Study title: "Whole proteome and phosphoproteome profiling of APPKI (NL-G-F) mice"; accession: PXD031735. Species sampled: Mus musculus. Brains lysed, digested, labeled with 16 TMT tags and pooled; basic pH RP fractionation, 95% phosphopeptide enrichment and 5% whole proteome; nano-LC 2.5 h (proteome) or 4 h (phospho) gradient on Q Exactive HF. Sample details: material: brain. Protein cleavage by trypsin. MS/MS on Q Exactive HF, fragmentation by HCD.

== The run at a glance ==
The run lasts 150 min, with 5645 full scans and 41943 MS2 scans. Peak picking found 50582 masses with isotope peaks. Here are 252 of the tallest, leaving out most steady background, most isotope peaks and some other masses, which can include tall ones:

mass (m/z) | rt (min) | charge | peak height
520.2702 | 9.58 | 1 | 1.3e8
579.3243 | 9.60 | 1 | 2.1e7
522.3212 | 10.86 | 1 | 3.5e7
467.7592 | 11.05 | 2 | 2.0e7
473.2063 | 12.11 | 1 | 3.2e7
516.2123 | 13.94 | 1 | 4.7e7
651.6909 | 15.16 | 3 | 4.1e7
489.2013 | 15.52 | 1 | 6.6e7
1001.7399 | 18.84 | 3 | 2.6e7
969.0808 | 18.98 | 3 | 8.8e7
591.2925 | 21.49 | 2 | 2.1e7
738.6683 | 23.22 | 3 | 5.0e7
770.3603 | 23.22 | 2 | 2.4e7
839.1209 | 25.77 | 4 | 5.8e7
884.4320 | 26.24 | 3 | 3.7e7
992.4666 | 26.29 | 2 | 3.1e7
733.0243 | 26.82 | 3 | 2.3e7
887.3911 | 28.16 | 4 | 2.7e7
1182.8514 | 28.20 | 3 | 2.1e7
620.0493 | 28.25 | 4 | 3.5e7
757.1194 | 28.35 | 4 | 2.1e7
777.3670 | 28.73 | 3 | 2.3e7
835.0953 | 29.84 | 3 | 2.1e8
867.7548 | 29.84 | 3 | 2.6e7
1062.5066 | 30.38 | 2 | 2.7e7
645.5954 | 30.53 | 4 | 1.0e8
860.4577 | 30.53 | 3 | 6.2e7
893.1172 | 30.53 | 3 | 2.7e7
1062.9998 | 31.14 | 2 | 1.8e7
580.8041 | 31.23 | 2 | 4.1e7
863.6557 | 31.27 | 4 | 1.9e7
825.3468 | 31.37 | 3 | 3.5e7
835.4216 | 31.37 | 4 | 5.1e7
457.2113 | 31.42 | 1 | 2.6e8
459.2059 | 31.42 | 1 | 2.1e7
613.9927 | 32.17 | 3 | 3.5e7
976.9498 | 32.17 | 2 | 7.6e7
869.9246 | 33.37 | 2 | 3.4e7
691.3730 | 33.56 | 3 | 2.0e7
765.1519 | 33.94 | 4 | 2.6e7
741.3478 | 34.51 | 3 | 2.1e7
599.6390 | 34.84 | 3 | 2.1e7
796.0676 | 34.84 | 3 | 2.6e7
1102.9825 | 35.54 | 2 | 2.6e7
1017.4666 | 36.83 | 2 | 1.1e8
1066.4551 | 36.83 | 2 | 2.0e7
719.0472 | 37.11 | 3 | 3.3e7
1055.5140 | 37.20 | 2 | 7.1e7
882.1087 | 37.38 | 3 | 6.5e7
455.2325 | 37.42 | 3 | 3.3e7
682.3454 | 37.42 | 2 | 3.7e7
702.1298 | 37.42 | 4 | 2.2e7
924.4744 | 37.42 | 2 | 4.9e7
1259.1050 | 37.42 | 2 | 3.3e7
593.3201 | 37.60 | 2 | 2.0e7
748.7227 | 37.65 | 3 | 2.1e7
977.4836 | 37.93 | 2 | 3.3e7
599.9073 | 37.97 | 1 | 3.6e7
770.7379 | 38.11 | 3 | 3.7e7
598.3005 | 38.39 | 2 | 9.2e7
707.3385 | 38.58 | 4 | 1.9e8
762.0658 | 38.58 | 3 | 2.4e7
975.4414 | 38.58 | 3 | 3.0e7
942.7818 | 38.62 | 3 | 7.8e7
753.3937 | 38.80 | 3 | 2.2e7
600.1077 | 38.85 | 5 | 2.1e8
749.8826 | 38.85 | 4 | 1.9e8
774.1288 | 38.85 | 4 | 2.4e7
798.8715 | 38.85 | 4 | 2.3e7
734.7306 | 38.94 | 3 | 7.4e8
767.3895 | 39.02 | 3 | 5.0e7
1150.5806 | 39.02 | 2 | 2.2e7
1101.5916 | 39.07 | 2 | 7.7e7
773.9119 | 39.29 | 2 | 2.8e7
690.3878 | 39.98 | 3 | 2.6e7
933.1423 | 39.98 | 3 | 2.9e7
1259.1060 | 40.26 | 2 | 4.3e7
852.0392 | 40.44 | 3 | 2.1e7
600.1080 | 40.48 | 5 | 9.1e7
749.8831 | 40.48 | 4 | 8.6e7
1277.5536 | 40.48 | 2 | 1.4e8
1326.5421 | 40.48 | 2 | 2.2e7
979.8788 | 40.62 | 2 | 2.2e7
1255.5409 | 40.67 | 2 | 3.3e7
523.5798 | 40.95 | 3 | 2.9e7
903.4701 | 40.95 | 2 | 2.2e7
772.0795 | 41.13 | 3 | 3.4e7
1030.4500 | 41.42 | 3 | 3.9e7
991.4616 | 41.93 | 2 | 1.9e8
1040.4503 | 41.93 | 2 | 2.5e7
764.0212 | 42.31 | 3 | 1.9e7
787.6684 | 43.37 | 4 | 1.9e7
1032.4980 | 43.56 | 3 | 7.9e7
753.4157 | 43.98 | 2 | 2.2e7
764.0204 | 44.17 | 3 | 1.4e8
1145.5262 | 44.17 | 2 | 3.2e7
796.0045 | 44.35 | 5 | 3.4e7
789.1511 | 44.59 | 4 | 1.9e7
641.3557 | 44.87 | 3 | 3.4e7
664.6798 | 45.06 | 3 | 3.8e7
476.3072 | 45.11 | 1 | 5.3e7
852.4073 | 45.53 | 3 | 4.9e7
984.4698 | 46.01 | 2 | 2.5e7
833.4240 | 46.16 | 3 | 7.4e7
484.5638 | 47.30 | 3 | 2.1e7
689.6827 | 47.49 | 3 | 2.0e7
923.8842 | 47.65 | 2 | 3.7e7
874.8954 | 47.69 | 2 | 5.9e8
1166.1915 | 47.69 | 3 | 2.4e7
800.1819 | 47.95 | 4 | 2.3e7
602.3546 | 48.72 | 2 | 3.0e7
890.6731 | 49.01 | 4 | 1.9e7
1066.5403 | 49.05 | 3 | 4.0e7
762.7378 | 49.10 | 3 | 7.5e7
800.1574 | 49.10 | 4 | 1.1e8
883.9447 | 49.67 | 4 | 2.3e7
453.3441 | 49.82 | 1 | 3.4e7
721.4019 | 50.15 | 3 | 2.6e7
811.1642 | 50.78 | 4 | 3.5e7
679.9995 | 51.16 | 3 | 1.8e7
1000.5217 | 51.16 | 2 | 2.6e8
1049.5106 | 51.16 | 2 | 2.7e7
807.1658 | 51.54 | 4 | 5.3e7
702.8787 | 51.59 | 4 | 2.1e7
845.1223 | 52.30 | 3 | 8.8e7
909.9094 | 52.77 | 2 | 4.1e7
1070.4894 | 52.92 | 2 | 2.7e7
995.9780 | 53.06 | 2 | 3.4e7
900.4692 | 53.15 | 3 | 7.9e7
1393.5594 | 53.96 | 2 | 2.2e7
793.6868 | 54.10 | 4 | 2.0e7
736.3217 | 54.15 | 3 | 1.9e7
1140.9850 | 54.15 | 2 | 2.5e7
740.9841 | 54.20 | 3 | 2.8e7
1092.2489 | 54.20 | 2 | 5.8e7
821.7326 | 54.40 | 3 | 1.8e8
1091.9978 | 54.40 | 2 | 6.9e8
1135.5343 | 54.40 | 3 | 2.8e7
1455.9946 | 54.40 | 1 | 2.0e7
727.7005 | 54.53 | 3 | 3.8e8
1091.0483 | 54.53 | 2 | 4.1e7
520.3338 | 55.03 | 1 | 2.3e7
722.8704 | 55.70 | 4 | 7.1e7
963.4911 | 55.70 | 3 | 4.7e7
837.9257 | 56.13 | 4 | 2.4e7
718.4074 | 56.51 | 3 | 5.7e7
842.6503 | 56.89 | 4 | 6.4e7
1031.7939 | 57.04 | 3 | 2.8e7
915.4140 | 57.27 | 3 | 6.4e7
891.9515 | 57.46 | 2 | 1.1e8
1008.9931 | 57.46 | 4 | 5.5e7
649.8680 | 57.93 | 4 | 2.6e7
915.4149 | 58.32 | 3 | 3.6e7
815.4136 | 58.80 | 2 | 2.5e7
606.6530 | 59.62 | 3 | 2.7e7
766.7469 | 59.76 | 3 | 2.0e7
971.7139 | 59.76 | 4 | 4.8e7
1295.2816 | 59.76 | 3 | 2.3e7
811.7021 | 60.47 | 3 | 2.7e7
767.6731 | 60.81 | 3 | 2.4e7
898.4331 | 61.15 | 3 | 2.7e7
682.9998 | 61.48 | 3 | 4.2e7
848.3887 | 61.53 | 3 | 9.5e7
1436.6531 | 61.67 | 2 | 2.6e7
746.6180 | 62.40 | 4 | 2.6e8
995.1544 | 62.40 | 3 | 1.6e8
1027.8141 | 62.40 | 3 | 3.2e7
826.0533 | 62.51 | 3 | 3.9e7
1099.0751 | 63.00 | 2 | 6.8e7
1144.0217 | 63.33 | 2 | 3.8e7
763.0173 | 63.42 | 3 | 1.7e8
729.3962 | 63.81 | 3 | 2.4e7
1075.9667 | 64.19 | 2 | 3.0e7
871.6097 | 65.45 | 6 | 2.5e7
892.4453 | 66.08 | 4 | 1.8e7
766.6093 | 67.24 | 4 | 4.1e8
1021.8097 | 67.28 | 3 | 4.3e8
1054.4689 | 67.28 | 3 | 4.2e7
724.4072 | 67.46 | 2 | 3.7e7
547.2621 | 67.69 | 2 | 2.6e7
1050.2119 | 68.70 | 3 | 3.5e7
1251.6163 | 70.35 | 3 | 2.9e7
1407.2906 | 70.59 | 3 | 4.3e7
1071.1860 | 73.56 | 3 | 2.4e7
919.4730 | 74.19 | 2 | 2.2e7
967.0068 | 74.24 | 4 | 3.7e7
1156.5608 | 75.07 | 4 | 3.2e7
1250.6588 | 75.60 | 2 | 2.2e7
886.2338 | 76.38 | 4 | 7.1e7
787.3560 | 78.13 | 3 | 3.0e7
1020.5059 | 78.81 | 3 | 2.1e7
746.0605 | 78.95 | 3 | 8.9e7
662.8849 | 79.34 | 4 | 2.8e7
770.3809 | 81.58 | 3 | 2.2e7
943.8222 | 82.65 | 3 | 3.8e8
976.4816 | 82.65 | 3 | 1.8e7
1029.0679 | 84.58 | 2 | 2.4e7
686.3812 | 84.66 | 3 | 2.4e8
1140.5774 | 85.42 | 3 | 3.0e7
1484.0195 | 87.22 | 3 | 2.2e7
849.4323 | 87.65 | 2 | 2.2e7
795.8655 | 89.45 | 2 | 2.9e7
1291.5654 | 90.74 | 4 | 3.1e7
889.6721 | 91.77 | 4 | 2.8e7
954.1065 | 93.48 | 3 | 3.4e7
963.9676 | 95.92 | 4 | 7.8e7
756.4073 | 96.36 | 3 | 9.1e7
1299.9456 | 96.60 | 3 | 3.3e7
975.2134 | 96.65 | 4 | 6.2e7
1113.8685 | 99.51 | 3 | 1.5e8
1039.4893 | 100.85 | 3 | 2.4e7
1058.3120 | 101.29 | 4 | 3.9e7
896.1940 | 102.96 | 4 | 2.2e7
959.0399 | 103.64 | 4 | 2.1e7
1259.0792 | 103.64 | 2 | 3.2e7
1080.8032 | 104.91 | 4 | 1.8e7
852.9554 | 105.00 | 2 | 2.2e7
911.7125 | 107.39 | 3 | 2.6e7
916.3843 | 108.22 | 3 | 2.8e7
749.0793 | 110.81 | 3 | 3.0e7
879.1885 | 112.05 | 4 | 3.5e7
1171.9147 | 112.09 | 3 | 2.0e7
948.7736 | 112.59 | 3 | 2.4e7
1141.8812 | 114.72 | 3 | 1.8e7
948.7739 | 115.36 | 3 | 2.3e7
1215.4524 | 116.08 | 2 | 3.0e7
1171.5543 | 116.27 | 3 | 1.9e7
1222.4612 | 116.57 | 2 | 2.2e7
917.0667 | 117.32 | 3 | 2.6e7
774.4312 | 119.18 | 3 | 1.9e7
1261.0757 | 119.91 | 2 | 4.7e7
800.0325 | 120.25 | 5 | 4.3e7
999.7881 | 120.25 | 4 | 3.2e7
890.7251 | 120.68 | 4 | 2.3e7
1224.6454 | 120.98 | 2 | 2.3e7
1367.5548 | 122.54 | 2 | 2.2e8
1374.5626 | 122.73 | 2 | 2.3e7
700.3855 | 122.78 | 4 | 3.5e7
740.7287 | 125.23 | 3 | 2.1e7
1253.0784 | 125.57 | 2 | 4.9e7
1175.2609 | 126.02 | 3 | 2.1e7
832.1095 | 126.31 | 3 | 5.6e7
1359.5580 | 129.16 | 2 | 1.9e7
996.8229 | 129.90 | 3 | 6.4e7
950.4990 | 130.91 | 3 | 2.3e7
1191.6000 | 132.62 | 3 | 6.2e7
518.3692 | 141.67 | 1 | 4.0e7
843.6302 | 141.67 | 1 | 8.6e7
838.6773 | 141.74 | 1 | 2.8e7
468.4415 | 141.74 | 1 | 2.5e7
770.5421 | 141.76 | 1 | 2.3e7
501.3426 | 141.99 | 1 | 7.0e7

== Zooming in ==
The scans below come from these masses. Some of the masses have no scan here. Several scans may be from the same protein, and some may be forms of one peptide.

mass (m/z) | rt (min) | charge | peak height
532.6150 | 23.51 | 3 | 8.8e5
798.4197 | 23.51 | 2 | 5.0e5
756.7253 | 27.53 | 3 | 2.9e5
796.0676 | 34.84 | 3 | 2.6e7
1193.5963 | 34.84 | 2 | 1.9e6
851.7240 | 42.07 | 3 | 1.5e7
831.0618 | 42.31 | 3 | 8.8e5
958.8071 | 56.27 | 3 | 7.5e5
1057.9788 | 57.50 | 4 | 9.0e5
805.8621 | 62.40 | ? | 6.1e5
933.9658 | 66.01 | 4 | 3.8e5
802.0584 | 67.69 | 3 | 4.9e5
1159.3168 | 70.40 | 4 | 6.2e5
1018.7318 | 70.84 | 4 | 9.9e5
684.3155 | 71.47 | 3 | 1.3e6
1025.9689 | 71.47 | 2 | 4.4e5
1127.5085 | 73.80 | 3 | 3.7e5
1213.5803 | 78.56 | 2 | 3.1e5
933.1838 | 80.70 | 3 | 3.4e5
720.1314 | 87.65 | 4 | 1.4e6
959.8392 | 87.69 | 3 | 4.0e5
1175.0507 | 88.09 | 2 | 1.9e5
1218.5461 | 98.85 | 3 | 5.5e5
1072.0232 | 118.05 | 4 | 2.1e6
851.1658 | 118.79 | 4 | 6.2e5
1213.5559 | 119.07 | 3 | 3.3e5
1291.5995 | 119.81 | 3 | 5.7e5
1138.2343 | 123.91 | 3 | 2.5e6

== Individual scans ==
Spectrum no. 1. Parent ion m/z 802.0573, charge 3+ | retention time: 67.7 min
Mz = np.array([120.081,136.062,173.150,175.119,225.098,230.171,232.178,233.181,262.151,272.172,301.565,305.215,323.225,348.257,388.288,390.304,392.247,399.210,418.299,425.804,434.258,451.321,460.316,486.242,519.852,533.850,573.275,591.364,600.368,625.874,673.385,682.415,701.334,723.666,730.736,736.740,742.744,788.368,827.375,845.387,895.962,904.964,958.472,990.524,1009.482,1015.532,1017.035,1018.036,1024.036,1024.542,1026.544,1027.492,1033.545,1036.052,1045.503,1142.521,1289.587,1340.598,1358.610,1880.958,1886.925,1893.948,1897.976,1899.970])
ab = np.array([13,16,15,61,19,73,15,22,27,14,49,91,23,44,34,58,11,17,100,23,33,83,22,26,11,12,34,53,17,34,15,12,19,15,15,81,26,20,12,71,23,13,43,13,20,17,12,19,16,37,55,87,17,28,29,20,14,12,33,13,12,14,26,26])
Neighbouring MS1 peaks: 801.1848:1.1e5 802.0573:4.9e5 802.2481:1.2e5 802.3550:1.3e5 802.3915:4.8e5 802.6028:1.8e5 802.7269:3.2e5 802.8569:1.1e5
Labelled peaks:
- 175.119: y1
- 262.151: y2
- 399.210: y3
- 486.242: y4
- 573.275: y5
- 701.334: y6
- 788.368: y7
- 845.387: y8
- 958.472: y9
- 418.299: b1
- 425.804: b2++
- 827.375: y8-H2O
- 1027.492: y10-H3PO4
- 1142.521: y11-H3PO4
- 1289.587: y12-H3PO4
- 460.316: b3-H3PO4++
- 533.850: b4-H3PO4++
- 591.364: b5-H3PO4++
- 390.304: a1
- 120.081: Imm-F
- 305.215: intact tag
Leading candidate: (+304.21)-IK(+304.21)S(+79.97)FDS(+79.97)LGSQSSHSR
Reliability: 99%

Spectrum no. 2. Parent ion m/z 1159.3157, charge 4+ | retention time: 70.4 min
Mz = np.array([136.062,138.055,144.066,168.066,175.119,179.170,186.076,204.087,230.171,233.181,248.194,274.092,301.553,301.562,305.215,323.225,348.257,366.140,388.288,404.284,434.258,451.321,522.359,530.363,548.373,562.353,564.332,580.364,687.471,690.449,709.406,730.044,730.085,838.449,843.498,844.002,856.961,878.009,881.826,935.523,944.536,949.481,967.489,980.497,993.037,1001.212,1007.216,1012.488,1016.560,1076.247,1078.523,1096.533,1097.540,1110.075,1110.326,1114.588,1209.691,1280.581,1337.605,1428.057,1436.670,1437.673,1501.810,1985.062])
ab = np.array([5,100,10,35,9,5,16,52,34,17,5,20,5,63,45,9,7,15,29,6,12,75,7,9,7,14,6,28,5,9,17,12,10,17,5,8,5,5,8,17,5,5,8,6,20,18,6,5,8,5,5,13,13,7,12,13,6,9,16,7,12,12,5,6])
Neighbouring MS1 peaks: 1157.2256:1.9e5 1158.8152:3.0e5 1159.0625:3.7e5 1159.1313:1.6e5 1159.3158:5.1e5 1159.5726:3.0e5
Labelled peaks:
- 451.321: y1
- 580.364: y2
- 709.406: y3
- 838.449: y4
- 967.489: y5
- 1096.533: y6
- 434.258: b1
- 843.498: b6++
- 562.353: y2-H2O
- 949.481: y5-H2O
- 1078.523: y6-H2O
- 1280.581: y8-H3PO4
- 1337.605: y9-H3PO4
- 1436.670: y10-H3PO4
- 878.009: b7-H3PO4++
- 935.523: b8-H3PO4++
- 1985.062: b9-H3PO4
- 993.037: b9-H3PO4++
- 305.215: intact tag
- 844.002: b6++ isotope
- 1097.540: y6 isotope
- 1437.673: y10-H3PO4 isotope
Leading candidate: (+304.21)-EK(+304.21)EEK(+304.21)ES(+79.97)DDK(+304.21)PEIEDVGS(+79.97)DEEEEEK(+304.21) as its M+2 isotope
Reliability: 99%

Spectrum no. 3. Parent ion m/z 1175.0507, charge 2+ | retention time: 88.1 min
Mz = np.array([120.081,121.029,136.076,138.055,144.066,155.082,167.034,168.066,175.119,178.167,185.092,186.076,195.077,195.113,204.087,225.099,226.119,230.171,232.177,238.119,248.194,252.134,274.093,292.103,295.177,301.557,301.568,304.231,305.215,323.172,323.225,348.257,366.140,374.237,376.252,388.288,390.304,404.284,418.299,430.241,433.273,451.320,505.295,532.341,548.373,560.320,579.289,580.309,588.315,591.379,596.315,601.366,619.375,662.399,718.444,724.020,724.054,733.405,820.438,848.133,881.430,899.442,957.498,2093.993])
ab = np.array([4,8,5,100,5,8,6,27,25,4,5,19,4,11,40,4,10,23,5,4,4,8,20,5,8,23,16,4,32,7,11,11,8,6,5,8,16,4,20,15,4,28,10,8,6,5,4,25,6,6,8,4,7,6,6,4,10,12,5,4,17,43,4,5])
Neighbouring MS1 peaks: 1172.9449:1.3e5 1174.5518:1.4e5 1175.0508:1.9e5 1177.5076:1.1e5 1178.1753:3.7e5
Labelled peaks:
- 175.119: y1
- 430.241: y4
- 899.442: y9
- 418.299: b1
- 532.341: b2
- 619.375: b3
- 718.444: b4
- 596.315: y6-H2O
- 881.430: y9-H2O
- 601.366: b3-H2O
- 390.304: a1
- 591.379: a3
- 120.081: Imm-F
- 305.215: intact tag
Leading candidate: (+304.21)-INSVS(+79.97)SQFSDGPMPSPSAR as its M+1 isotope
Reliability: 45%
Alternatives: (+304.21)-INSVSS(+79.97)QFSDGPMPSPSAR as its M+1 isotope (confidence 25%); (+304.21)-INSVSSQFSDGPMPS(+79.97)PSAR as its M+1 isotope (confidence 15%); (+304.21)-INSVSSQFS(+79.97)DGPMPSPSAR as its M+1 isotope (confidence 5%)
The fragments leave the site open.

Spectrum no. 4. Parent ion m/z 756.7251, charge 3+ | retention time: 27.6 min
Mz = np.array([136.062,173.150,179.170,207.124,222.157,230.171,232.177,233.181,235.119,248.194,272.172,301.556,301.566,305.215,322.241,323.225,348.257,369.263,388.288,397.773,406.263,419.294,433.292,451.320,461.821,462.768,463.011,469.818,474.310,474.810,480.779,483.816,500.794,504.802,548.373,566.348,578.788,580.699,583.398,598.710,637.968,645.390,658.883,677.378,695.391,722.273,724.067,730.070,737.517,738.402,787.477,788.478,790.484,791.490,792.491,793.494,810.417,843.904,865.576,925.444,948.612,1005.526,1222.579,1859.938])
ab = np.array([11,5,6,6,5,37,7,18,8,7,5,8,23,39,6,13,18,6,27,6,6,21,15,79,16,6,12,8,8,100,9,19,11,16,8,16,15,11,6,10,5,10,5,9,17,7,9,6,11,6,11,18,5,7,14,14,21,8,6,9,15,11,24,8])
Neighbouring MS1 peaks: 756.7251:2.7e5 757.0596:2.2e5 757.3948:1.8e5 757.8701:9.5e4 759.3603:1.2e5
Labelled peaks:
- 451.320: y1
- 566.348: y2
- 695.391: y3
- 810.417: y4
- 925.444: y5
- 1222.579: y8
- 737.517: b1
- 369.263: b1++
- 397.773: b2++
- 865.576: b3
- 433.292: b3++
- 677.378: y3-H2O
- 948.612: b4-H3PO4
- 474.810: b4-H3PO4++
- 738.402: b9-H3PO4++
- 724.067: precursor-H3PO4+++
- 305.215: intact tag
Leading candidate: (+304.21)-K(+304.21)GAT(+79.97)PAEDDEDK(+304.21)
Reliability: 99%

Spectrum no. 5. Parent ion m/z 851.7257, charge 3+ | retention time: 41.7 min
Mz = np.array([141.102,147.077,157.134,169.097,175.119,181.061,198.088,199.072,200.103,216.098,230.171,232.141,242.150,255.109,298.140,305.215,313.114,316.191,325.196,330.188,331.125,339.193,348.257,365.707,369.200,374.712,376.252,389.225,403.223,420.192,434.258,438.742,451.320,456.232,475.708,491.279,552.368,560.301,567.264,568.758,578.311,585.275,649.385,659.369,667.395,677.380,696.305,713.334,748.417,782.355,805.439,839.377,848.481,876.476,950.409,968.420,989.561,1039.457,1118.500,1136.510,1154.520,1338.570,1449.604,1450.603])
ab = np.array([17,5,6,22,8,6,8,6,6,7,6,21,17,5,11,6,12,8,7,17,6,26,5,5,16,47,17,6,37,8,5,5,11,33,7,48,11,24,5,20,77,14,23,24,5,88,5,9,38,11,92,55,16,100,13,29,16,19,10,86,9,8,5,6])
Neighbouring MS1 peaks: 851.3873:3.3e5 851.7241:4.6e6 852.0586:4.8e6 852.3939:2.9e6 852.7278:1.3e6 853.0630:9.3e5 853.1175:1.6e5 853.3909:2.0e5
Labelled peaks:
- 175.119: y1
- 232.141: y2
- 369.200: y3
- 456.232: y4
- 585.275: y5
- 713.334: y6
- 376.252: b1
- 491.279: b2
- 578.311: b3
- 677.380: b4
- 748.417: b5
- 805.439: b6
- 876.476: b7
- 989.561: b8
- 567.264: y5-H2O
- 696.305: y6-NH3
- 782.355: y7-H3PO4
- 839.377: y8-H3PO4
- 420.192: y8-H3PO4++
- 968.420: y9-H3PO4
- 1039.457: y10-H3PO4
- 1136.510: y11-H3PO4
- 568.758: y11-H3PO4++
- 1338.570: y13-H3PO4
- 560.301: b3-H2O
- 659.369: b4-H2O
- 348.257: a1
- 649.385: a4
- 848.481: a7
- 141.102: int(PA-CO)
- 169.097: int(PA)
- 198.088: int(QS-H2O)
- 200.103: int(AGA)
- 216.098: int(QS)
- 242.150: int(IQ)
- 298.140: int(PAE)
- 313.114: int(QSD-H2O)
- 331.125: int(QSD)
- 305.215: intact tag
Leading candidate: (+304.21)-ADSVAGAIQSDPAEGS(+79.97)QESHGR
Reliability: 99%

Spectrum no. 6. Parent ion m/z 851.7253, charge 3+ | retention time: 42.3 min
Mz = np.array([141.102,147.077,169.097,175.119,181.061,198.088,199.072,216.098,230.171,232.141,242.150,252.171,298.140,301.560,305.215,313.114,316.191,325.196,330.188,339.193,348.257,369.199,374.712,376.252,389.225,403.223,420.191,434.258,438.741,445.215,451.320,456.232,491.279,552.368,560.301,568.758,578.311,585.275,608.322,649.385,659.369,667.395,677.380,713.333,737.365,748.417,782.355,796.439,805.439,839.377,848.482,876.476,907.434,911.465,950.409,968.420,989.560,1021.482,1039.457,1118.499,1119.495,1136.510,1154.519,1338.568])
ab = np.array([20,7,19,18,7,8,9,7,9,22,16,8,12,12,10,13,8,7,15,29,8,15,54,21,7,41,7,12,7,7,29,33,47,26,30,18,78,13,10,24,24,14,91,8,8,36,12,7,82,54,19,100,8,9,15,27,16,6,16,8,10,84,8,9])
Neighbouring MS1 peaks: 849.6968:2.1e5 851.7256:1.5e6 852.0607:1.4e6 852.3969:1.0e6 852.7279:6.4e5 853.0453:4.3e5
The same precursor as scan 5. Shared peaks include that scan's b7, b8, y1, y2, y3, y4, y5 and y6.
Labelled peaks:
- 175.119: y1
- 232.141: y2
- 369.199: y3
- 456.232: y4
- 585.275: y5
- 713.333: y6
- 376.252: b1
- 491.279: b2
- 578.311: b3
- 677.380: b4
- 748.417: b5
- 805.439: b6
- 876.476: b7
- 989.560: b8
- 782.355: y7-H3PO4
- 839.377: y8-H3PO4
- 420.191: y8-H3PO4++
- 968.420: y9-H3PO4
- 1039.457: y10-H3PO4
- 1136.510: y11-H3PO4
- 568.758: y11-H3PO4++
- 1338.568: y13-H3PO4
- 560.301: b3-H2O
- 659.369: b4-H2O
- 348.257: a1
- 649.385: a4
- 848.482: a7
- 141.102: int(PA-CO)
- 169.097: int(PA)
- 198.088: int(QS-H2O)
- 216.098: int(QS)
- 242.150: int(IQ)
- 298.140: int(PAE)
- 305.215: intact tag
Leading candidate: (+304.21)-ADSVAGAIQSDPAEGS(+79.97)QESHGR
Reliability: 99%

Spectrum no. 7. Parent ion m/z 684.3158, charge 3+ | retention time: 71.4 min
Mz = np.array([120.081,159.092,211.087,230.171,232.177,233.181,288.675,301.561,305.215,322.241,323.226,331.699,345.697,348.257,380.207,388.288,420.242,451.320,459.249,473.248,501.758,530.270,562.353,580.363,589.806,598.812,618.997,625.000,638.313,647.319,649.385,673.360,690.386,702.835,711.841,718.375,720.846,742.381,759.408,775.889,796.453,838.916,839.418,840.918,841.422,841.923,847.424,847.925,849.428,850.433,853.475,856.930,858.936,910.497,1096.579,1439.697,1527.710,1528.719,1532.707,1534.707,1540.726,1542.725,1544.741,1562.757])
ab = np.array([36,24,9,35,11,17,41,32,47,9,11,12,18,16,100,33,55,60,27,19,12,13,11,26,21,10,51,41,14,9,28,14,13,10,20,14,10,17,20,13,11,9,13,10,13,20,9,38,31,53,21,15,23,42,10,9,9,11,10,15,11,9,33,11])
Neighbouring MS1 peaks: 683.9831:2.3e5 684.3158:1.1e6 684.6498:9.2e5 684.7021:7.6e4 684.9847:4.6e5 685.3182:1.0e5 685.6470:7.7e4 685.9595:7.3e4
Labelled peaks:
- 451.320: y1
- 580.363: y2
- 420.242: b1
- 288.675: b2++
- 690.386: b3
- 345.697: b3++
- 562.353: y2-H2O
- 649.385: y3-H3PO4
- 796.453: y4-H3PO4
- 853.475: y5-H3PO4
- 910.497: y6-H3PO4
- 1096.579: y7-H3PO4
- 673.360: b3-NH3
- 759.408: b4-H3PO4
- 380.207: b4-H3PO4++
- 473.248: b5-H3PO4++
- 501.758: b6-H3PO4++
- 530.270: b7-H3PO4++
- 120.081: Imm-F
- 159.092: Imm-W
- 305.215: intact tag
Leading candidate: (+304.21)-DRNS(+79.97)WGGFS(+79.97)EK(+304.21)
Reliability: 99%

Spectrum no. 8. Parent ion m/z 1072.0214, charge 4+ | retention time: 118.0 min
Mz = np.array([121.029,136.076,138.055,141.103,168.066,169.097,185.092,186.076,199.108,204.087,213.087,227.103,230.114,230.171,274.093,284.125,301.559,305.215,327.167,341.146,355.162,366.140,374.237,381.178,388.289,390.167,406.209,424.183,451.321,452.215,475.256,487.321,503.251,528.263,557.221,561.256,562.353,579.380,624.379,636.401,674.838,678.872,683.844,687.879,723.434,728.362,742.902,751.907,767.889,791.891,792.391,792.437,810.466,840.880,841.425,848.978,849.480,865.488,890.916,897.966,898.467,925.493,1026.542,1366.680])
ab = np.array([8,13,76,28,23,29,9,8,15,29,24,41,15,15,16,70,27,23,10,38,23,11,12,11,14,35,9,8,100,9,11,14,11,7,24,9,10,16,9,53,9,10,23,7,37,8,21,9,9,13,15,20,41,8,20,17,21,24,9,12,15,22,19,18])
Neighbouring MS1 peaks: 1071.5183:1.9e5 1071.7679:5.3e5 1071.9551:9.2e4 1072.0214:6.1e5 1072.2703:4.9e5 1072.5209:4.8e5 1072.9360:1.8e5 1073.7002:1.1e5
Labelled peaks:
- 451.321: y1
- 579.380: y2
- 636.401: y3
- 723.434: y4
- 810.466: y5
- 925.493: y6
- 1026.542: y7
- 1366.680: y10
- 683.844: y10++
- 767.889: y12++
- 840.880: b12++
- 562.353: y2-NH3
- 674.838: y10-H2O++
- 487.321: b2-H3PO4
- 624.379: b3-H3PO4
- 791.891: b12-H3PO4++
- 841.425: b13-H3PO4++
- 897.966: b14-H3PO4++
- 284.125: int(PAD)
- 341.146: int(PDQ)
- 355.162: int(PADA)
- 381.178: int(PAPD)
- 390.167: int(PEY)
- 452.215: int(PADAP)
- 503.251: int(LPEY)
- 557.221: int(PDQTD)
- 136.076: Imm-Y
- 305.215: intact tag
- 792.391: b12-H3PO4++ isotope
- 898.467: b14-H3PO4++ isotope
Leading candidate: (+304.21)-S(+79.97)LHTAS(+79.97)PSHGIQVLPEYLPADAPAPDQTDSSGQK(+304.21) as its M+2 isotope
Reliability: 65%
Alternatives: (+304.21)-S(+79.97)LHT(+79.97)ASPSHGIQVLPEYLPADAPAPDQTDSSGQK(+304.21) as its M+2 isotope (confidence 15%); (+304.21)-S(+79.97)LHTASPS(+79.97)HGIQVLPEYLPADAPAPDQTDSSGQK(+304.21) as its M+2 isotope (confidence 5%)
The fragments leave the site open.

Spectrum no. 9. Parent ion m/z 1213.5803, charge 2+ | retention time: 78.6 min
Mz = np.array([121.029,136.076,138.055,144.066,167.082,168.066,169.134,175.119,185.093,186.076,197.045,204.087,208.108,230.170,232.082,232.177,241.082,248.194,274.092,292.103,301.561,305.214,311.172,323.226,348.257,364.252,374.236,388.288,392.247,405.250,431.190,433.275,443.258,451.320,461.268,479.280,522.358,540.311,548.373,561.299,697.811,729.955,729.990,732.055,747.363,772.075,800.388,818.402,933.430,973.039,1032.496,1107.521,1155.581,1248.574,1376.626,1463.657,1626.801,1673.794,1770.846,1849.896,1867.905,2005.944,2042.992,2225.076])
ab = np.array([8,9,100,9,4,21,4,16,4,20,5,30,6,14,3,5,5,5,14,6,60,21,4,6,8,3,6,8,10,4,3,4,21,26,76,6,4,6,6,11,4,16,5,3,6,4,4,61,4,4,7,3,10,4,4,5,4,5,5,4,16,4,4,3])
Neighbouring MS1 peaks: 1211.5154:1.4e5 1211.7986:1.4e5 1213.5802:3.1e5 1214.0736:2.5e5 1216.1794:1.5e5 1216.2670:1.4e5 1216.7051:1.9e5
Labelled peaks:
- 175.119: y1
- 561.299: y5
- 747.363: y7
- 818.402: y8
- 933.430: y9
- 1032.496: y10
- 1248.574: y12
- 1376.626: y14
- 1463.657: y15
- 1673.794: y17
- 1770.846: y18
- 1867.905: y19
- 392.247: b1
- 431.190: y4-NH3
- 800.388: y8-H2O
- 1849.896: y19-H2O
- 461.268: b2-H3PO4
- 364.252: a1
- 405.250: int(PPPL)
- 305.214: intact tag
Leading candidate: (+304.21)-SS(+79.97)PPPLSGASEVDAGELGSER
Reliability: 95%

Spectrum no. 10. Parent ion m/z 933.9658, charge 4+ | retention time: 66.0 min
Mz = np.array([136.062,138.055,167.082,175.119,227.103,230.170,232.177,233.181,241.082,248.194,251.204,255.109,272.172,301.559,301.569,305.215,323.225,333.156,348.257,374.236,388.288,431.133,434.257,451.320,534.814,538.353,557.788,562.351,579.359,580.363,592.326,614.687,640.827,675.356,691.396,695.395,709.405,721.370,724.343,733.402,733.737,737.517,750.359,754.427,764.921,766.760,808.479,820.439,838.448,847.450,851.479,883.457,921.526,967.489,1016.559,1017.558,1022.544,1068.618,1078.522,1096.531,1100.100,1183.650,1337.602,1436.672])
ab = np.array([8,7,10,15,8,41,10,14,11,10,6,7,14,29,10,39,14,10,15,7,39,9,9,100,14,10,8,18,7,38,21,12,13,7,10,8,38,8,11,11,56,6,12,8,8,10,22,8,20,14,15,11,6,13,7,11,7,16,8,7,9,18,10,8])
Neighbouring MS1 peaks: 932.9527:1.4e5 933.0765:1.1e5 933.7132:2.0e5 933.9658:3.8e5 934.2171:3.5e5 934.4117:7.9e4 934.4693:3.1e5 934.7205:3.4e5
Labelled peaks:
- 451.320: y1
- 580.363: y2
- 709.405: y3
- 838.448: y4
- 967.489: y5
- 1096.531: y6
- 737.517: b1
- 1068.618: b4
- 534.814: b4++
- 1183.650: b5
- 592.326: b5++
- 808.479: b6++
- 921.526: b8++
- 614.687: b8+++
- 695.395: b10+++
- 1100.100: b11++
- 733.737: b11+++
- 766.760: b12+++
- 562.351: y2-H2O
- 691.396: y3-H2O
- 820.439: y4-H2O
- 1078.522: y6-H2O
- 1337.602: y9-H3PO4
- 1436.672: y10-H3PO4
- 227.103: int(PE)
- 305.215: intact tag
Leading candidate: (+304.21)-K(+304.21)ESDDK(+304.21)PEIEDVGS(+79.97)DEEEEEK(+304.21)
Reliability: 99%

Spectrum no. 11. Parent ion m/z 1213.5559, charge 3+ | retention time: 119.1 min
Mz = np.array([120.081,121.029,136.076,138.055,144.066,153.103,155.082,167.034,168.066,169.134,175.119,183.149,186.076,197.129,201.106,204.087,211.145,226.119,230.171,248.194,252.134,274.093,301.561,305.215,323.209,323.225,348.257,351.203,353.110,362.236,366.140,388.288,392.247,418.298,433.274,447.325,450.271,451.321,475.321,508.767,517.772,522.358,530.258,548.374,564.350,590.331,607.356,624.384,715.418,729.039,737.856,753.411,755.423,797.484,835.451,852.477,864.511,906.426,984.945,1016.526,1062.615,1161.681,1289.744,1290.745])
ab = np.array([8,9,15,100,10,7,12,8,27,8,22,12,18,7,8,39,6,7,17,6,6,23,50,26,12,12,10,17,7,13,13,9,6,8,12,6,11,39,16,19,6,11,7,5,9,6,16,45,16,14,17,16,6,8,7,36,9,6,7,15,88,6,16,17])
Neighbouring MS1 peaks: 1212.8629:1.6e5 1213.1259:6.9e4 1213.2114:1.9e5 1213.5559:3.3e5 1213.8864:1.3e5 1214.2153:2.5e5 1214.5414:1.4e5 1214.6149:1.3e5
Labelled peaks:
- 175.119: y1
- 624.384: y6
- 755.423: y7
- 852.477: y8
- 1062.615: y10
- 1161.681: y11
- 1289.744: y13
- 433.274: b1
- 607.356: y6-NH3
- 835.451: y8-NH3
- 715.418: b4-H3PO4
- 1016.526: b6-H3PO4
- 508.767: b6-H3PO4++
- 737.856: b10-H3PO4++
- 252.134: int(PGP)
- 351.203: int(PGPV)
- 450.271: int(PGPVV)
- 136.076: Imm-Y
- 305.215: intact tag
- 1290.745: y13 isotope
Leading candidate: (+304.21)-QRGS(+79.97)WDSQQDGSGYES(+79.97)DGAVPLPMPGPVVR as its M+2 isotope
Reliability: 30%
Alternatives: (+304.21)-QRGS(+79.97)WDSQQDGS(+79.97)GYESDGAVPLPMPGPVVR as its M+2 isotope (confidence 25%); (+304.21)-QRGS(+79.97)WDSQQDGSGY(+79.97)ESDGAVPLPMPGPVVR as its M+2 isotope (confidence 25%)
The fragments leave the site open.

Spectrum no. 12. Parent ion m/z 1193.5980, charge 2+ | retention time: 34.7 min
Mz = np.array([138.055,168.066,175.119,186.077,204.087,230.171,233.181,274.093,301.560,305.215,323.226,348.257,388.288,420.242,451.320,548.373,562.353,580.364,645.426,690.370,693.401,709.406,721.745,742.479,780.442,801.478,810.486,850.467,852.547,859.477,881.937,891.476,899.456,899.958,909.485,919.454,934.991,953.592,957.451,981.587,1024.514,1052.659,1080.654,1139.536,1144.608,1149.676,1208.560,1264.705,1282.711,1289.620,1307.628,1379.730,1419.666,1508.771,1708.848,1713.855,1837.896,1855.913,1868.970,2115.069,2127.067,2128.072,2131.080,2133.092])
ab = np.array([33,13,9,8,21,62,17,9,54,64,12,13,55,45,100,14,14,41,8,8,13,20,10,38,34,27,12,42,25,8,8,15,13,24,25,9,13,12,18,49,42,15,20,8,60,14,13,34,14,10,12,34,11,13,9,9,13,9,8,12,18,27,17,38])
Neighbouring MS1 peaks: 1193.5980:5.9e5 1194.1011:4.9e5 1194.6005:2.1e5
Labelled peaks:
- 451.320: y1
- 580.364: y2
- 709.406: y3
- 780.442: y4
- 909.485: y5
- 1024.514: y6
- 1139.536: y7
- 420.242: b1
- 852.547: b2
- 981.587: b3
- 1080.654: b4
- 562.353: y2-H2O
- 891.476: y5-H2O
- 1208.560: y8-H3PO4
- 1307.628: y9-H3PO4
- 1868.970: y11-H3PO4
- 934.991: y11-H3PO4++
- 1149.676: b5-H3PO4
- 1264.705: b6-H3PO4
- 1379.730: b7-H3PO4
- 690.370: b7-H3PO4++
- 1508.771: b8-H3PO4
- 1708.848: b10-H3PO4
- 1837.896: b11-H3PO4
- 919.454: b11-H3PO4++
- 953.592: a3
- 1052.659: a4
- 1144.608: precursor-H3PO4++
- 305.215: intact tag
Leading candidate: (+304.21)-DK(+304.21)EVS(+79.97)DDEAEEK(+304.21)
Reliability: 99%

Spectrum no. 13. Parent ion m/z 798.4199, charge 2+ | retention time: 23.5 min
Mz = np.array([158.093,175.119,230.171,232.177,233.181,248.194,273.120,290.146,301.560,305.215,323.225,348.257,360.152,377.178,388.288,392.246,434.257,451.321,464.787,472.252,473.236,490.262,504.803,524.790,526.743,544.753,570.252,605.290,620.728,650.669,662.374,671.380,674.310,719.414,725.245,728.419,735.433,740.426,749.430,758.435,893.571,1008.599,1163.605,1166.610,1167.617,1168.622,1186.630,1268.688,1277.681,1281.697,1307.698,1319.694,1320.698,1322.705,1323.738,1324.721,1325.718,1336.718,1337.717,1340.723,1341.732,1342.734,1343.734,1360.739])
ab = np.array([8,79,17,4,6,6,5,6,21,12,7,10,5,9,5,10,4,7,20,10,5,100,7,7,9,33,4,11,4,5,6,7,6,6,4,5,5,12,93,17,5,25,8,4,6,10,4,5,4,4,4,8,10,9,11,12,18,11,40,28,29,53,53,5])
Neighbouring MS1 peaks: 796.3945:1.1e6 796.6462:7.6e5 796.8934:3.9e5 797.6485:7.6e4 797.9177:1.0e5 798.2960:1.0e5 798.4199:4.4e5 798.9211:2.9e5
Labelled peaks:
- 175.119: y1
- 290.146: y2
- 377.178: y3
- 490.262: y4
- 605.290: y5
- 392.246: b1
- 158.093: y1-NH3
- 273.120: y2-NH3
- 360.152: y3-NH3
- 472.252: y4-H2O
- 473.236: y4-NH3
- 674.310: y6-H3PO4
- 893.571: b3-H3PO4
- 1008.599: b4-H3PO4
- 504.803: b4-H3PO4++
- 1323.738: b7-H3PO4
- 662.374: b7-H3PO4++
- 749.430: precursor-H3PO4++
- 305.215: intact tag
Leading candidate: (+304.21)-SK(+304.21)S(+79.97)DLSDR
Reliability: 98%

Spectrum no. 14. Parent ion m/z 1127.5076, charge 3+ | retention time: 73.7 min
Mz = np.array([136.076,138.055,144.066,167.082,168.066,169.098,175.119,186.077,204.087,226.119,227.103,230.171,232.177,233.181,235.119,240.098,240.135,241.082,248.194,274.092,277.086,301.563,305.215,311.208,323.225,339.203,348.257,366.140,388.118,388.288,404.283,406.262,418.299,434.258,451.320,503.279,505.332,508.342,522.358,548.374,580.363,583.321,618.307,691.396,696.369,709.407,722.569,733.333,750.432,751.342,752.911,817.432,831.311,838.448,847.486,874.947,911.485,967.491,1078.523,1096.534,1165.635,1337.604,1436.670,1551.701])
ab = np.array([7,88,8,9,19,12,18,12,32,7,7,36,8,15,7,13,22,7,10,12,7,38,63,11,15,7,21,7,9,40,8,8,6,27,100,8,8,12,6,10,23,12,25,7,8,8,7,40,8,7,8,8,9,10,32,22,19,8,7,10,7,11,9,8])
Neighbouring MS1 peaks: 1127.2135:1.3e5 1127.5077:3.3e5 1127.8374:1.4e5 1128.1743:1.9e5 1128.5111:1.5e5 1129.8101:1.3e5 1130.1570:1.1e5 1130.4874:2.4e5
Compared with scan 10, the neutral mass is about 352.33 Da lighter. Recurring here: that scan's y1, y2, y3, y4, y5 and y6. Moved by the same mass: that scan's b5 to 831.311 (b4 here).
Labelled peaks:
- 451.320: y1
- 580.363: y2
- 709.407: y3
- 838.448: y4
- 967.491: y5
- 1096.534: y6
- 434.258: b1
- 831.311: b4
- 691.396: y3-H2O
- 1078.523: y6-H2O
- 1337.604: y9-H3PO4
- 1436.670: y10-H3PO4
- 1551.701: y11-H3PO4
- 503.279: b2-H3PO4
- 618.307: b3-H3PO4
- 733.333: b4-H3PO4
- 1165.635: b5-H3PO4
- 583.321: b5-H3PO4++
- 696.369: b7-H3PO4++
- 752.911: b8-H3PO4++
- 817.432: b9-H3PO4++
- 874.947: b10-H3PO4++
- 406.262: a1
- 305.215: intact tag
Leading candidate: (+304.21)-ES(+79.97)DDK(+304.21)PEIEDVGS(+79.97)DEEEEEK(+304.21)
Reliability: 99%

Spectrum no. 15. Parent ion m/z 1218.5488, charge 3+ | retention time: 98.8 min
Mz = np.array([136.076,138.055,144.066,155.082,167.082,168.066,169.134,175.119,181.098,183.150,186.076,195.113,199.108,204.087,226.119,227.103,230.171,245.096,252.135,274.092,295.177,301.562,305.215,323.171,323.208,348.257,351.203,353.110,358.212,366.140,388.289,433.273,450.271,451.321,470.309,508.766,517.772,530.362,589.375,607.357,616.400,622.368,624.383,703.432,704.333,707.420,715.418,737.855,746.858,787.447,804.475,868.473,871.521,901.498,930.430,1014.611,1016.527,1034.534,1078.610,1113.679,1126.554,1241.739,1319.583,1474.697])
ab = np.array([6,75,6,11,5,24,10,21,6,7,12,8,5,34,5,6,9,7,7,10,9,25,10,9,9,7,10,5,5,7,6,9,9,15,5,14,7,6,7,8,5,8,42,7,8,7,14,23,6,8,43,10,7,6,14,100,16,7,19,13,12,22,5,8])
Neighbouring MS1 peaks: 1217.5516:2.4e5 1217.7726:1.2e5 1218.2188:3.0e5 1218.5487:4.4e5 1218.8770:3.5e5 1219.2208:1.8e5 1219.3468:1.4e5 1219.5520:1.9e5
Labelled peaks:
- 175.119: y1
- 470.309: y4
- 624.383: y6
- 868.473: y8
- 1078.610: y10
- 433.273: b1
- 589.375: b2
- 607.357: y6-NH3
- 707.420: y7-CH4SO
- 804.475: y8-CH4SO
- 1014.611: y10-CH4SO
- 1113.679: y11-CH4SO
- 1241.739: y13-CH4SO
- 715.418: b4-H3PO4
- 358.212: b4-H3PO4++
- 901.498: b5-H3PO4
- 1016.527: b6-H3PO4
- 508.766: b6-H3PO4++
- 1474.697: b10-H3PO4
- 737.855: b10-H3PO4++
- 252.135: int(PGP)
- 351.203: int(PGPV)
- 450.271: int(PGPVV)
- 136.076: Imm-Y
- 305.215: intact tag
Leading candidate: (+304.21)-QRGS(+79.97)WDSQQDGSGYES(+79.97)DGAVPLPM(+15.99)PGPVVR as its M+1 isotope
Reliability: 25%
Alternatives: (+304.21)-QRGS(+79.97)WDSQQDGSGY(+79.97)ESDGAVPLPM(+15.99)PGPVVR as its M+1 isotope (confidence 25%); (+304.21)-QRGS(+79.97)WDSQQDGS(+79.97)GYESDGAVPLPM(+15.99)PGPVVR as its M+1 isotope (confidence 25%)
The fragments leave the site open.

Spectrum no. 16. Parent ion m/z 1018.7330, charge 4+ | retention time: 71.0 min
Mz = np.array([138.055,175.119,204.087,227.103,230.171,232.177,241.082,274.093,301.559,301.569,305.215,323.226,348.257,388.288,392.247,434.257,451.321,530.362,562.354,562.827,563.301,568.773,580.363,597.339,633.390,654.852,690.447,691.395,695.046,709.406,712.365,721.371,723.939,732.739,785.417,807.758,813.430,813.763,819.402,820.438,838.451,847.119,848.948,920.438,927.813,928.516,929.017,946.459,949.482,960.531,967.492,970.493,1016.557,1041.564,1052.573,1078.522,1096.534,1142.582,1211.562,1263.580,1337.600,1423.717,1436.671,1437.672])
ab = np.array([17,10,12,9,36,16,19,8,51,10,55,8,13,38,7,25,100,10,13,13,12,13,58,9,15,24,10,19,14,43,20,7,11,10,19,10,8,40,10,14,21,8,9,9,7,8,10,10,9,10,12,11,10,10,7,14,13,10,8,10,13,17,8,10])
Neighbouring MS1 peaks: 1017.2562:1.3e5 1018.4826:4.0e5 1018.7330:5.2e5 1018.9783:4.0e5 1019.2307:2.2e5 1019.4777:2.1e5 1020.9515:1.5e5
Labelled peaks:
- 451.321: y1
- 580.363: y2
- 709.406: y3
- 838.451: y4
- 967.492: y5
- 1096.534: y6
- 1211.562: y7
- 434.257: b1
- 563.301: b2
- 562.827: b4++
- 562.354: y2-H2O
- 691.395: y3-H2O
- 820.438: y4-H2O
- 949.482: y5-H2O
- 1078.522: y6-H2O
- 1337.600: y9-H3PO4
- 1436.671: y10-H3PO4
- 597.339: b5-H3PO4++
- 654.852: b6-H3PO4++
- 1423.717: b7-H3PO4
- 712.365: b7-H3PO4++
- 928.516: b8-H3PO4++
- 1041.564: b10-H3PO4++
- 227.103: int(PE)
- 530.362: int(K(+304.21)P)
- 305.215: intact tag
- 929.017: b8-H3PO4++ isotope
- 1437.672: y10-H3PO4 isotope
Leading candidate: (+304.21)-EEK(+304.21)ES(+79.97)DDK(+304.21)PEIEDVGS(+79.97)DEEEEEK(+304.21) as its M+1 isotope
Reliability: 99%

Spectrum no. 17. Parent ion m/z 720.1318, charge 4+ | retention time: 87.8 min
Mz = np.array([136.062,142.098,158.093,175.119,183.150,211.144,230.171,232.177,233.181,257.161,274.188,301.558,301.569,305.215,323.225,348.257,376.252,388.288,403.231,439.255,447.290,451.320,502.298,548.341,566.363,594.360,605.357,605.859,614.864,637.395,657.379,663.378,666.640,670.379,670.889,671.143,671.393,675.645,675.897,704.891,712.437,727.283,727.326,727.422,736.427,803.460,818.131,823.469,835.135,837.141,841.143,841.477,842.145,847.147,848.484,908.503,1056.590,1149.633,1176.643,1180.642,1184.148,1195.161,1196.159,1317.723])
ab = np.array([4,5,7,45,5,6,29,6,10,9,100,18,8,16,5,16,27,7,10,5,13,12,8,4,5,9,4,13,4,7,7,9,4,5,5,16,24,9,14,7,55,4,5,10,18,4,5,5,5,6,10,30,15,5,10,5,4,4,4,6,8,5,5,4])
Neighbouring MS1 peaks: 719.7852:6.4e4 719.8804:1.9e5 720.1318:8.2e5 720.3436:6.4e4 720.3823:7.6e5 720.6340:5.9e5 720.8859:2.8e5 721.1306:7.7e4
Labelled peaks:
- 175.119: y1
- 274.188: y2
- 403.231: y3
- 502.298: y4
- 712.437: y6
- 841.477: y7
- 637.395: y8++
- 376.252: b1
- 447.290: b2
- 594.360: b3
- 158.093: y1-NH3
- 257.161: y2-NH3
- 823.469: y7-H2O
- 736.427: y10-H3PO4++
- 663.378: b4-H3PO4
- 1176.643: b5-NH3
- 548.341: b5-H3PO4++
- 605.859: b6-H3PO4++
- 670.379: b7-H3PO4++
- 348.257: a1
- 566.363: a3
- 183.150: int(PI-CO)
- 211.144: int(PI)
- 439.255: int(EPIV)
- 305.215: intact tag
Leading candidate: (+304.21)-AAFS(+79.97)K(+304.21)DES(+79.97)K(+304.21)EPIVEVR
Reliability: 99%

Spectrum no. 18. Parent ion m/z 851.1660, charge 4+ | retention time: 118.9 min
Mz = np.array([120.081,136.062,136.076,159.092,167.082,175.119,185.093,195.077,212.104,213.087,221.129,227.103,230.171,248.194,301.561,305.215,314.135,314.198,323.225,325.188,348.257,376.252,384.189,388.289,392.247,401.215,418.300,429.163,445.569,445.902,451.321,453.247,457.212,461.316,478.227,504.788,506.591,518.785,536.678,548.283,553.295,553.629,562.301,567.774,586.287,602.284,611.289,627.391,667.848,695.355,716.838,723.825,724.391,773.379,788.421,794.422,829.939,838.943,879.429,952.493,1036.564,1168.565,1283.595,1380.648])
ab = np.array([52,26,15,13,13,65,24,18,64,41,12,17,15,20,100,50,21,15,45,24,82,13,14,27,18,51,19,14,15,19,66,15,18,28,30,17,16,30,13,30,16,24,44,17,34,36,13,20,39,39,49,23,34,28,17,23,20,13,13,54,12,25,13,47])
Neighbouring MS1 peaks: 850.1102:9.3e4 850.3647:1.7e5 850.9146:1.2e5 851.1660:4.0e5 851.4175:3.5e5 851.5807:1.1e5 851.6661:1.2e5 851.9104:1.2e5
Labelled peaks:
- 175.119: y1
- 401.215: y3
- 548.283: y4
- 695.355: y5
- 794.422: y6
- 952.493: y8
- 1168.565: y10
- 1283.595: y11
- 1380.648: y12
- 461.316: b1
- 567.774: b7++
- 611.289: b8++
- 716.838: b10++
- 478.227: b10+++
- 773.379: b11++
- 384.189: y3-NH3
- 627.391: b3-H3PO4
- 314.198: b3-H3PO4++
- 1036.564: b7-H3PO4
- 518.785: b7-H3PO4++
- 562.301: b8-H3PO4++
- 602.284: b8-H2O++
- 667.848: b10-H3PO4++
- 724.391: b11-H3PO4++
- 788.421: b12-H3PO4++
- 838.943: b13-H3PO4++
- 167.082: int(SP-H2O)
- 185.093: int(SP)
- 212.104: int(PN)
- 213.087: int(PD)
- 227.103: int(PE)
- 314.135: int(PDT)
- 325.188: int(PNL)
- 429.163: int(PDTD)
- 453.247: int(PNLQ)
- 120.081: Imm-F
- 305.215: intact tag
Leading candidate: (+304.21)-RPS(+79.97)GSQHSPNLQTFVPDTDGTVFFPER as its M+1 isotope
Reliability: 70%
Alternatives: (+304.21)-RPSGS(+79.97)QHSPNLQTFVPDTDGTVFFPER as its M+1 isotope (confidence 25%)
The fragments leave the site open.

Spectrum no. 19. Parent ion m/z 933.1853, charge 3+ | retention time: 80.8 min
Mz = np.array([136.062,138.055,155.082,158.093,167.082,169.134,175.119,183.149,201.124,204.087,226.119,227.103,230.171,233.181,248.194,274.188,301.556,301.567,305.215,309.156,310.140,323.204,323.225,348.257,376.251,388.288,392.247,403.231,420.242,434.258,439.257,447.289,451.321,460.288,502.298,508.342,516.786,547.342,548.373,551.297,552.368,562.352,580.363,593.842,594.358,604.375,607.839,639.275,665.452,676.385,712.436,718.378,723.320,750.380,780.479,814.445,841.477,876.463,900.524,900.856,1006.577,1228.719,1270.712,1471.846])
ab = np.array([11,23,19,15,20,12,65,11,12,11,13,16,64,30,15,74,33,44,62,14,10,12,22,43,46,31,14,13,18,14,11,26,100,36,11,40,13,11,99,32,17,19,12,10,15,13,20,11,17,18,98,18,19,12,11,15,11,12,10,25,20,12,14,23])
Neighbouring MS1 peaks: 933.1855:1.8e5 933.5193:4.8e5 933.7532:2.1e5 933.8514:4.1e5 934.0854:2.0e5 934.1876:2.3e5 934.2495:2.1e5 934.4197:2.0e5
Relative to scan 17, this peptide measures about 79.96 Da lighter. Recurring here: that scan's b2, b3, y1, y2, y3, y4, y6 and y7.
Labelled peaks:
- 175.119: y1
- 274.188: y2
- 403.231: y3
- 502.298: y4
- 712.436: y6
- 841.477: y7
- 376.251: b1
- 447.289: b2
- 594.358: b3
- 1228.719: b6
- 158.093: y1-NH3
- 1471.846: y10-H3PO4
- 348.257: a1
- 900.524: precursor-H3PO4+++
- 439.257: int(EPIV)
- 305.215: intact tag
- 900.856: precursor-H3PO4+++ isotope
Leading candidate: (+304.21)-AAFSK(+304.21)DES(+79.97)K(+304.21)EPIVEVR
Reliability: 98%

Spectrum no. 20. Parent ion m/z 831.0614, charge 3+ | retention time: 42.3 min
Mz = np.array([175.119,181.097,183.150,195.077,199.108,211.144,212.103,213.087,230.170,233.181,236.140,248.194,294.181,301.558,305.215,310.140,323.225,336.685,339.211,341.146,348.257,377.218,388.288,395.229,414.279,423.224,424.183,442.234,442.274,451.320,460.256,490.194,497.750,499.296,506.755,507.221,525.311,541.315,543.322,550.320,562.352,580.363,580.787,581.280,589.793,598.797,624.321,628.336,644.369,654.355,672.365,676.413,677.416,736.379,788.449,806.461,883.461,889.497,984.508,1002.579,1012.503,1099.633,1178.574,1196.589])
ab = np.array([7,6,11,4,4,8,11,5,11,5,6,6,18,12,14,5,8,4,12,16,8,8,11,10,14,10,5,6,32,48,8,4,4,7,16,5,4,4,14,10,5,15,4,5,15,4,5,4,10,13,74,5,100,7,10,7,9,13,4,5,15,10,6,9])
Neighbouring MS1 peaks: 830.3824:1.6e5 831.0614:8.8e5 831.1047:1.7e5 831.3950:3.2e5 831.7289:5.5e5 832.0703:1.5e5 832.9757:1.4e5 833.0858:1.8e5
Labelled peaks:
- 451.320: y1
- 580.363: y2
- 677.416: y3
- 339.211: y3++
- 806.461: y4
- 442.274: b1
- 543.322: b2
- 672.365: b3
- 336.685: b3++
- 883.461: b5
- 442.234: b5++
- 1012.503: b6
- 506.755: b6++
- 562.352: y2-H2O
- 788.449: y4-H2O
- 889.497: y5-H3PO4
- 1002.579: y6-H3PO4
- 1099.633: y7-H3PO4
- 550.320: y7-H3PO4++
- 525.311: b2-H2O
- 654.355: b3-H2O
- 497.750: b6-H2O++
- 1196.589: b8-H3PO4
- 598.797: b8-H3PO4++
- 414.279: a1
- 644.369: a3
- 984.508: a6
- 183.150: int(PL-CO)
- 211.144: int(PL)
- 212.103: int(PN)
- 341.146: int(EPN)
- 305.215: intact tag
Leading candidate: (+304.21)-HTEPNETT(+79.97)PLT(+79.97)EPEK(+304.21)
Reliability: 80%
Alternatives: (+304.21)-HTEPNET(+79.97)TPLT(+79.97)EPEK(+304.21) (confidence 15%)
The fragments leave the site open.

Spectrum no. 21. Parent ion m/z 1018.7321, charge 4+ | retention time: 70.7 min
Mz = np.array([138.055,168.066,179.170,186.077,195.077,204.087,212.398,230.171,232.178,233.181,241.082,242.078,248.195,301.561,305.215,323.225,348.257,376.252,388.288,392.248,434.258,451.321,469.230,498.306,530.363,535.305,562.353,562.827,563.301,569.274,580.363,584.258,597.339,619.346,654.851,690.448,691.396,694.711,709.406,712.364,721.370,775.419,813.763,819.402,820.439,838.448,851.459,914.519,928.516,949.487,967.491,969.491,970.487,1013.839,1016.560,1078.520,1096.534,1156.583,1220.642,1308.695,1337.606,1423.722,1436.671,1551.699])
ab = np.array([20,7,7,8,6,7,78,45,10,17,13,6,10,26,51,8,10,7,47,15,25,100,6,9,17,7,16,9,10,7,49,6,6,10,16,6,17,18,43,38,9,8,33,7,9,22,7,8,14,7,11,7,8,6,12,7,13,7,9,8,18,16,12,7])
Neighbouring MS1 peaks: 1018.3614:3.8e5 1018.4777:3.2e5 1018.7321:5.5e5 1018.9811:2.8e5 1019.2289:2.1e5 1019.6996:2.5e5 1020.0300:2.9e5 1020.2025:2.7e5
Labelled peaks:
- 451.321: y1
- 580.363: y2
- 709.406: y3
- 838.448: y4
- 967.491: y5
- 1096.534: y6
- 434.258: b1
- 563.301: b2
- 498.306: b3++
- 562.827: b4++
- 562.353: y2-H2O
- 691.396: y3-H2O
- 820.439: y4-H2O
- 949.487: y5-H2O
- 1078.520: y6-H2O
- 1337.606: y9-H3PO4
- 1436.671: y10-H3PO4
- 1551.699: y11-H3PO4
- 597.339: b5-H3PO4++
- 1308.695: b6-H3PO4
- 654.851: b6-H3PO4++
- 1423.722: b7-H3PO4
- 712.364: b7-H3PO4++
- 928.516: b8-H3PO4++
- 535.305: a2
- 469.230: int(PEIE)
- 530.363: int(K(+304.21)P)
- 584.258: int(PEIED)
- 305.215: intact tag
Leading candidate: (+304.21)-EEK(+304.21)ES(+79.97)DDK(+304.21)PEIEDVGS(+79.97)DEEEEEK(+304.21) as its M+1 isotope
Reliability: 99%

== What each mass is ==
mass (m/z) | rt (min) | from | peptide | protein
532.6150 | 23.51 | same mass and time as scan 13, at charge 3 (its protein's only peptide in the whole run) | (+304.21)-SK(+304.21)S(+79.97)DLSDR | Fam110b (rests on one peptide)
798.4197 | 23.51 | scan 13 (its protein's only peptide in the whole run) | (+304.21)-SK(+304.21)S(+79.97)DLSDR | Fam110b (rests on one peptide)
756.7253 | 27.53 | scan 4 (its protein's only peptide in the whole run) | (+304.21)-K(+304.21)GAT(+79.97)PAEDDEDK(+304.21) | Eef1d (rests on one peptide)
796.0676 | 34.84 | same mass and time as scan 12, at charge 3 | (+304.21)-DK(+304.21)EVS(+79.97)DDEAEEK(+304.21) | Hsp90aa1
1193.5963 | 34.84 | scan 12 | (+304.21)-DK(+304.21)EVS(+79.97)DDEAEEK(+304.21) | Hsp90aa1
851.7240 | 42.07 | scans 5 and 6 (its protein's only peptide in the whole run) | (+304.21)-ADSVAGAIQSDPAEGS(+79.97)QESHGR | Ptprn2 (rests on one peptide)
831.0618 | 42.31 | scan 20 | (+304.21)-HTEPNETT(+79.97)PLT(+79.97)EPEK(+304.21) (site uncertain) | a variant or close relative of Ncam1
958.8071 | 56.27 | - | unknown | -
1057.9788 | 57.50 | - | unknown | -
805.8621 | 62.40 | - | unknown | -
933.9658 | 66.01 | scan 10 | (+304.21)-K(+304.21)ESDDK(+304.21)PEIEDVGS(+79.97)DEEEEEK(+304.21) | Hsp90aa1
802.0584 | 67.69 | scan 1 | (+304.21)-IK(+304.21)S(+79.97)FDS(+79.97)LGSQSSHSR | Arhgef7
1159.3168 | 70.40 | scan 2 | (+304.21)-EK(+304.21)EEK(+304.21)ES(+79.97)DDK(+304.21)PEIEDVGS(+79.97)DEEEEEK(+304.21) as its M+2 isotope | Hsp90aa1
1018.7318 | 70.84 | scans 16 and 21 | (+304.21)-EEK(+304.21)ES(+79.97)DDK(+304.21)PEIEDVGS(+79.97)DEEEEEK(+304.21) as its M+1 isotope | Hsp90aa1
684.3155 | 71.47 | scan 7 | (+304.21)-DRNS(+79.97)WGGFS(+79.97)EK(+304.21) | Atl1
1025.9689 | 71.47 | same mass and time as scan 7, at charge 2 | (+304.21)-DRNS(+79.97)WGGFS(+79.97)EK(+304.21) | Atl1
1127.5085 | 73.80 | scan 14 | (+304.21)-ES(+79.97)DDK(+304.21)PEIEDVGS(+79.97)DEEEEEK(+304.21) | Hsp90aa1
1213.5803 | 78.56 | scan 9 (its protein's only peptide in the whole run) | (+304.21)-SS(+79.97)PPPLSGASEVDAGELGSER | Dpy19l1 (rests on one peptide)
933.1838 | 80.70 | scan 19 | (+304.21)-AAFSK(+304.21)DES(+79.97)K(+304.21)EPIVEVR | Ncam1
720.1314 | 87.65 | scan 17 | (+304.21)-AAFS(+79.97)K(+304.21)DES(+79.97)K(+304.21)EPIVEVR | Ncam1
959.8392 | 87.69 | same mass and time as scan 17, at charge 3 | (+304.21)-AAFS(+79.97)K(+304.21)DES(+79.97)K(+304.21)EPIVEVR | Ncam1
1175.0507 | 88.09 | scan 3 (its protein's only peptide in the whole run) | (+304.21)-INSVS(+79.97)SQFSDGPMPSPSAR as its M+1 isotope (site uncertain) | Ptprn2 (rests on one peptide)
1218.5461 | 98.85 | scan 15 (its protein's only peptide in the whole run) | (+304.21)-QRGS(+79.97)WDSQQDGSGYES(+79.97)DGAVPLPM(+15.99)PGPVVR as its M+1 isotope (only a guess) | Arhgap39, if the peptide is right (rests on one peptide)
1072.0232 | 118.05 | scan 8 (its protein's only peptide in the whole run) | (+304.21)-S(+79.97)LHTAS(+79.97)PSHGIQVLPEYLPADAPAPDQTDSSGQK(+304.21) as its M+2 isotope (site uncertain) | Magi1 (rests on one peptide)
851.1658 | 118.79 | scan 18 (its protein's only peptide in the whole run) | (+304.21)-RPS(+79.97)GSQHSPNLQTFVPDTDGTVFFPER as its M+1 isotope (site uncertain) | Arhgap39 (rests on one peptide)
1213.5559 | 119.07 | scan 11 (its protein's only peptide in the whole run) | (+304.21)-QRGS(+79.97)WDSQQDGSGYES(+79.97)DGAVPLPMPGPVVR as its M+2 isotope (only a guess) | Arhgap39, if the peptide is right (rests on one peptide)
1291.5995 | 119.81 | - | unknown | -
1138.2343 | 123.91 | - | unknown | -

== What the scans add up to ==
- Scans 2, 10, 12, 14, 16 and 21: 5 peptides of Heat shock protein HSP 90-alpha (Hsp90aa1, P07901). These scans cover residues 227-238 and 246-270 of its 733 residues.
- Scans 3, 5 and 6: 2 peptides of Receptor-type tyrosine-protein phosphatase N2 (Ptprn2, P80560). These scans cover residues 324-345 and 676-694 of its 1001 residues.
- Scans 17, 19 and 20: 2 peptides of Neural cell adhesion molecule 1 (Ncam1, P13595) or of its close relatives.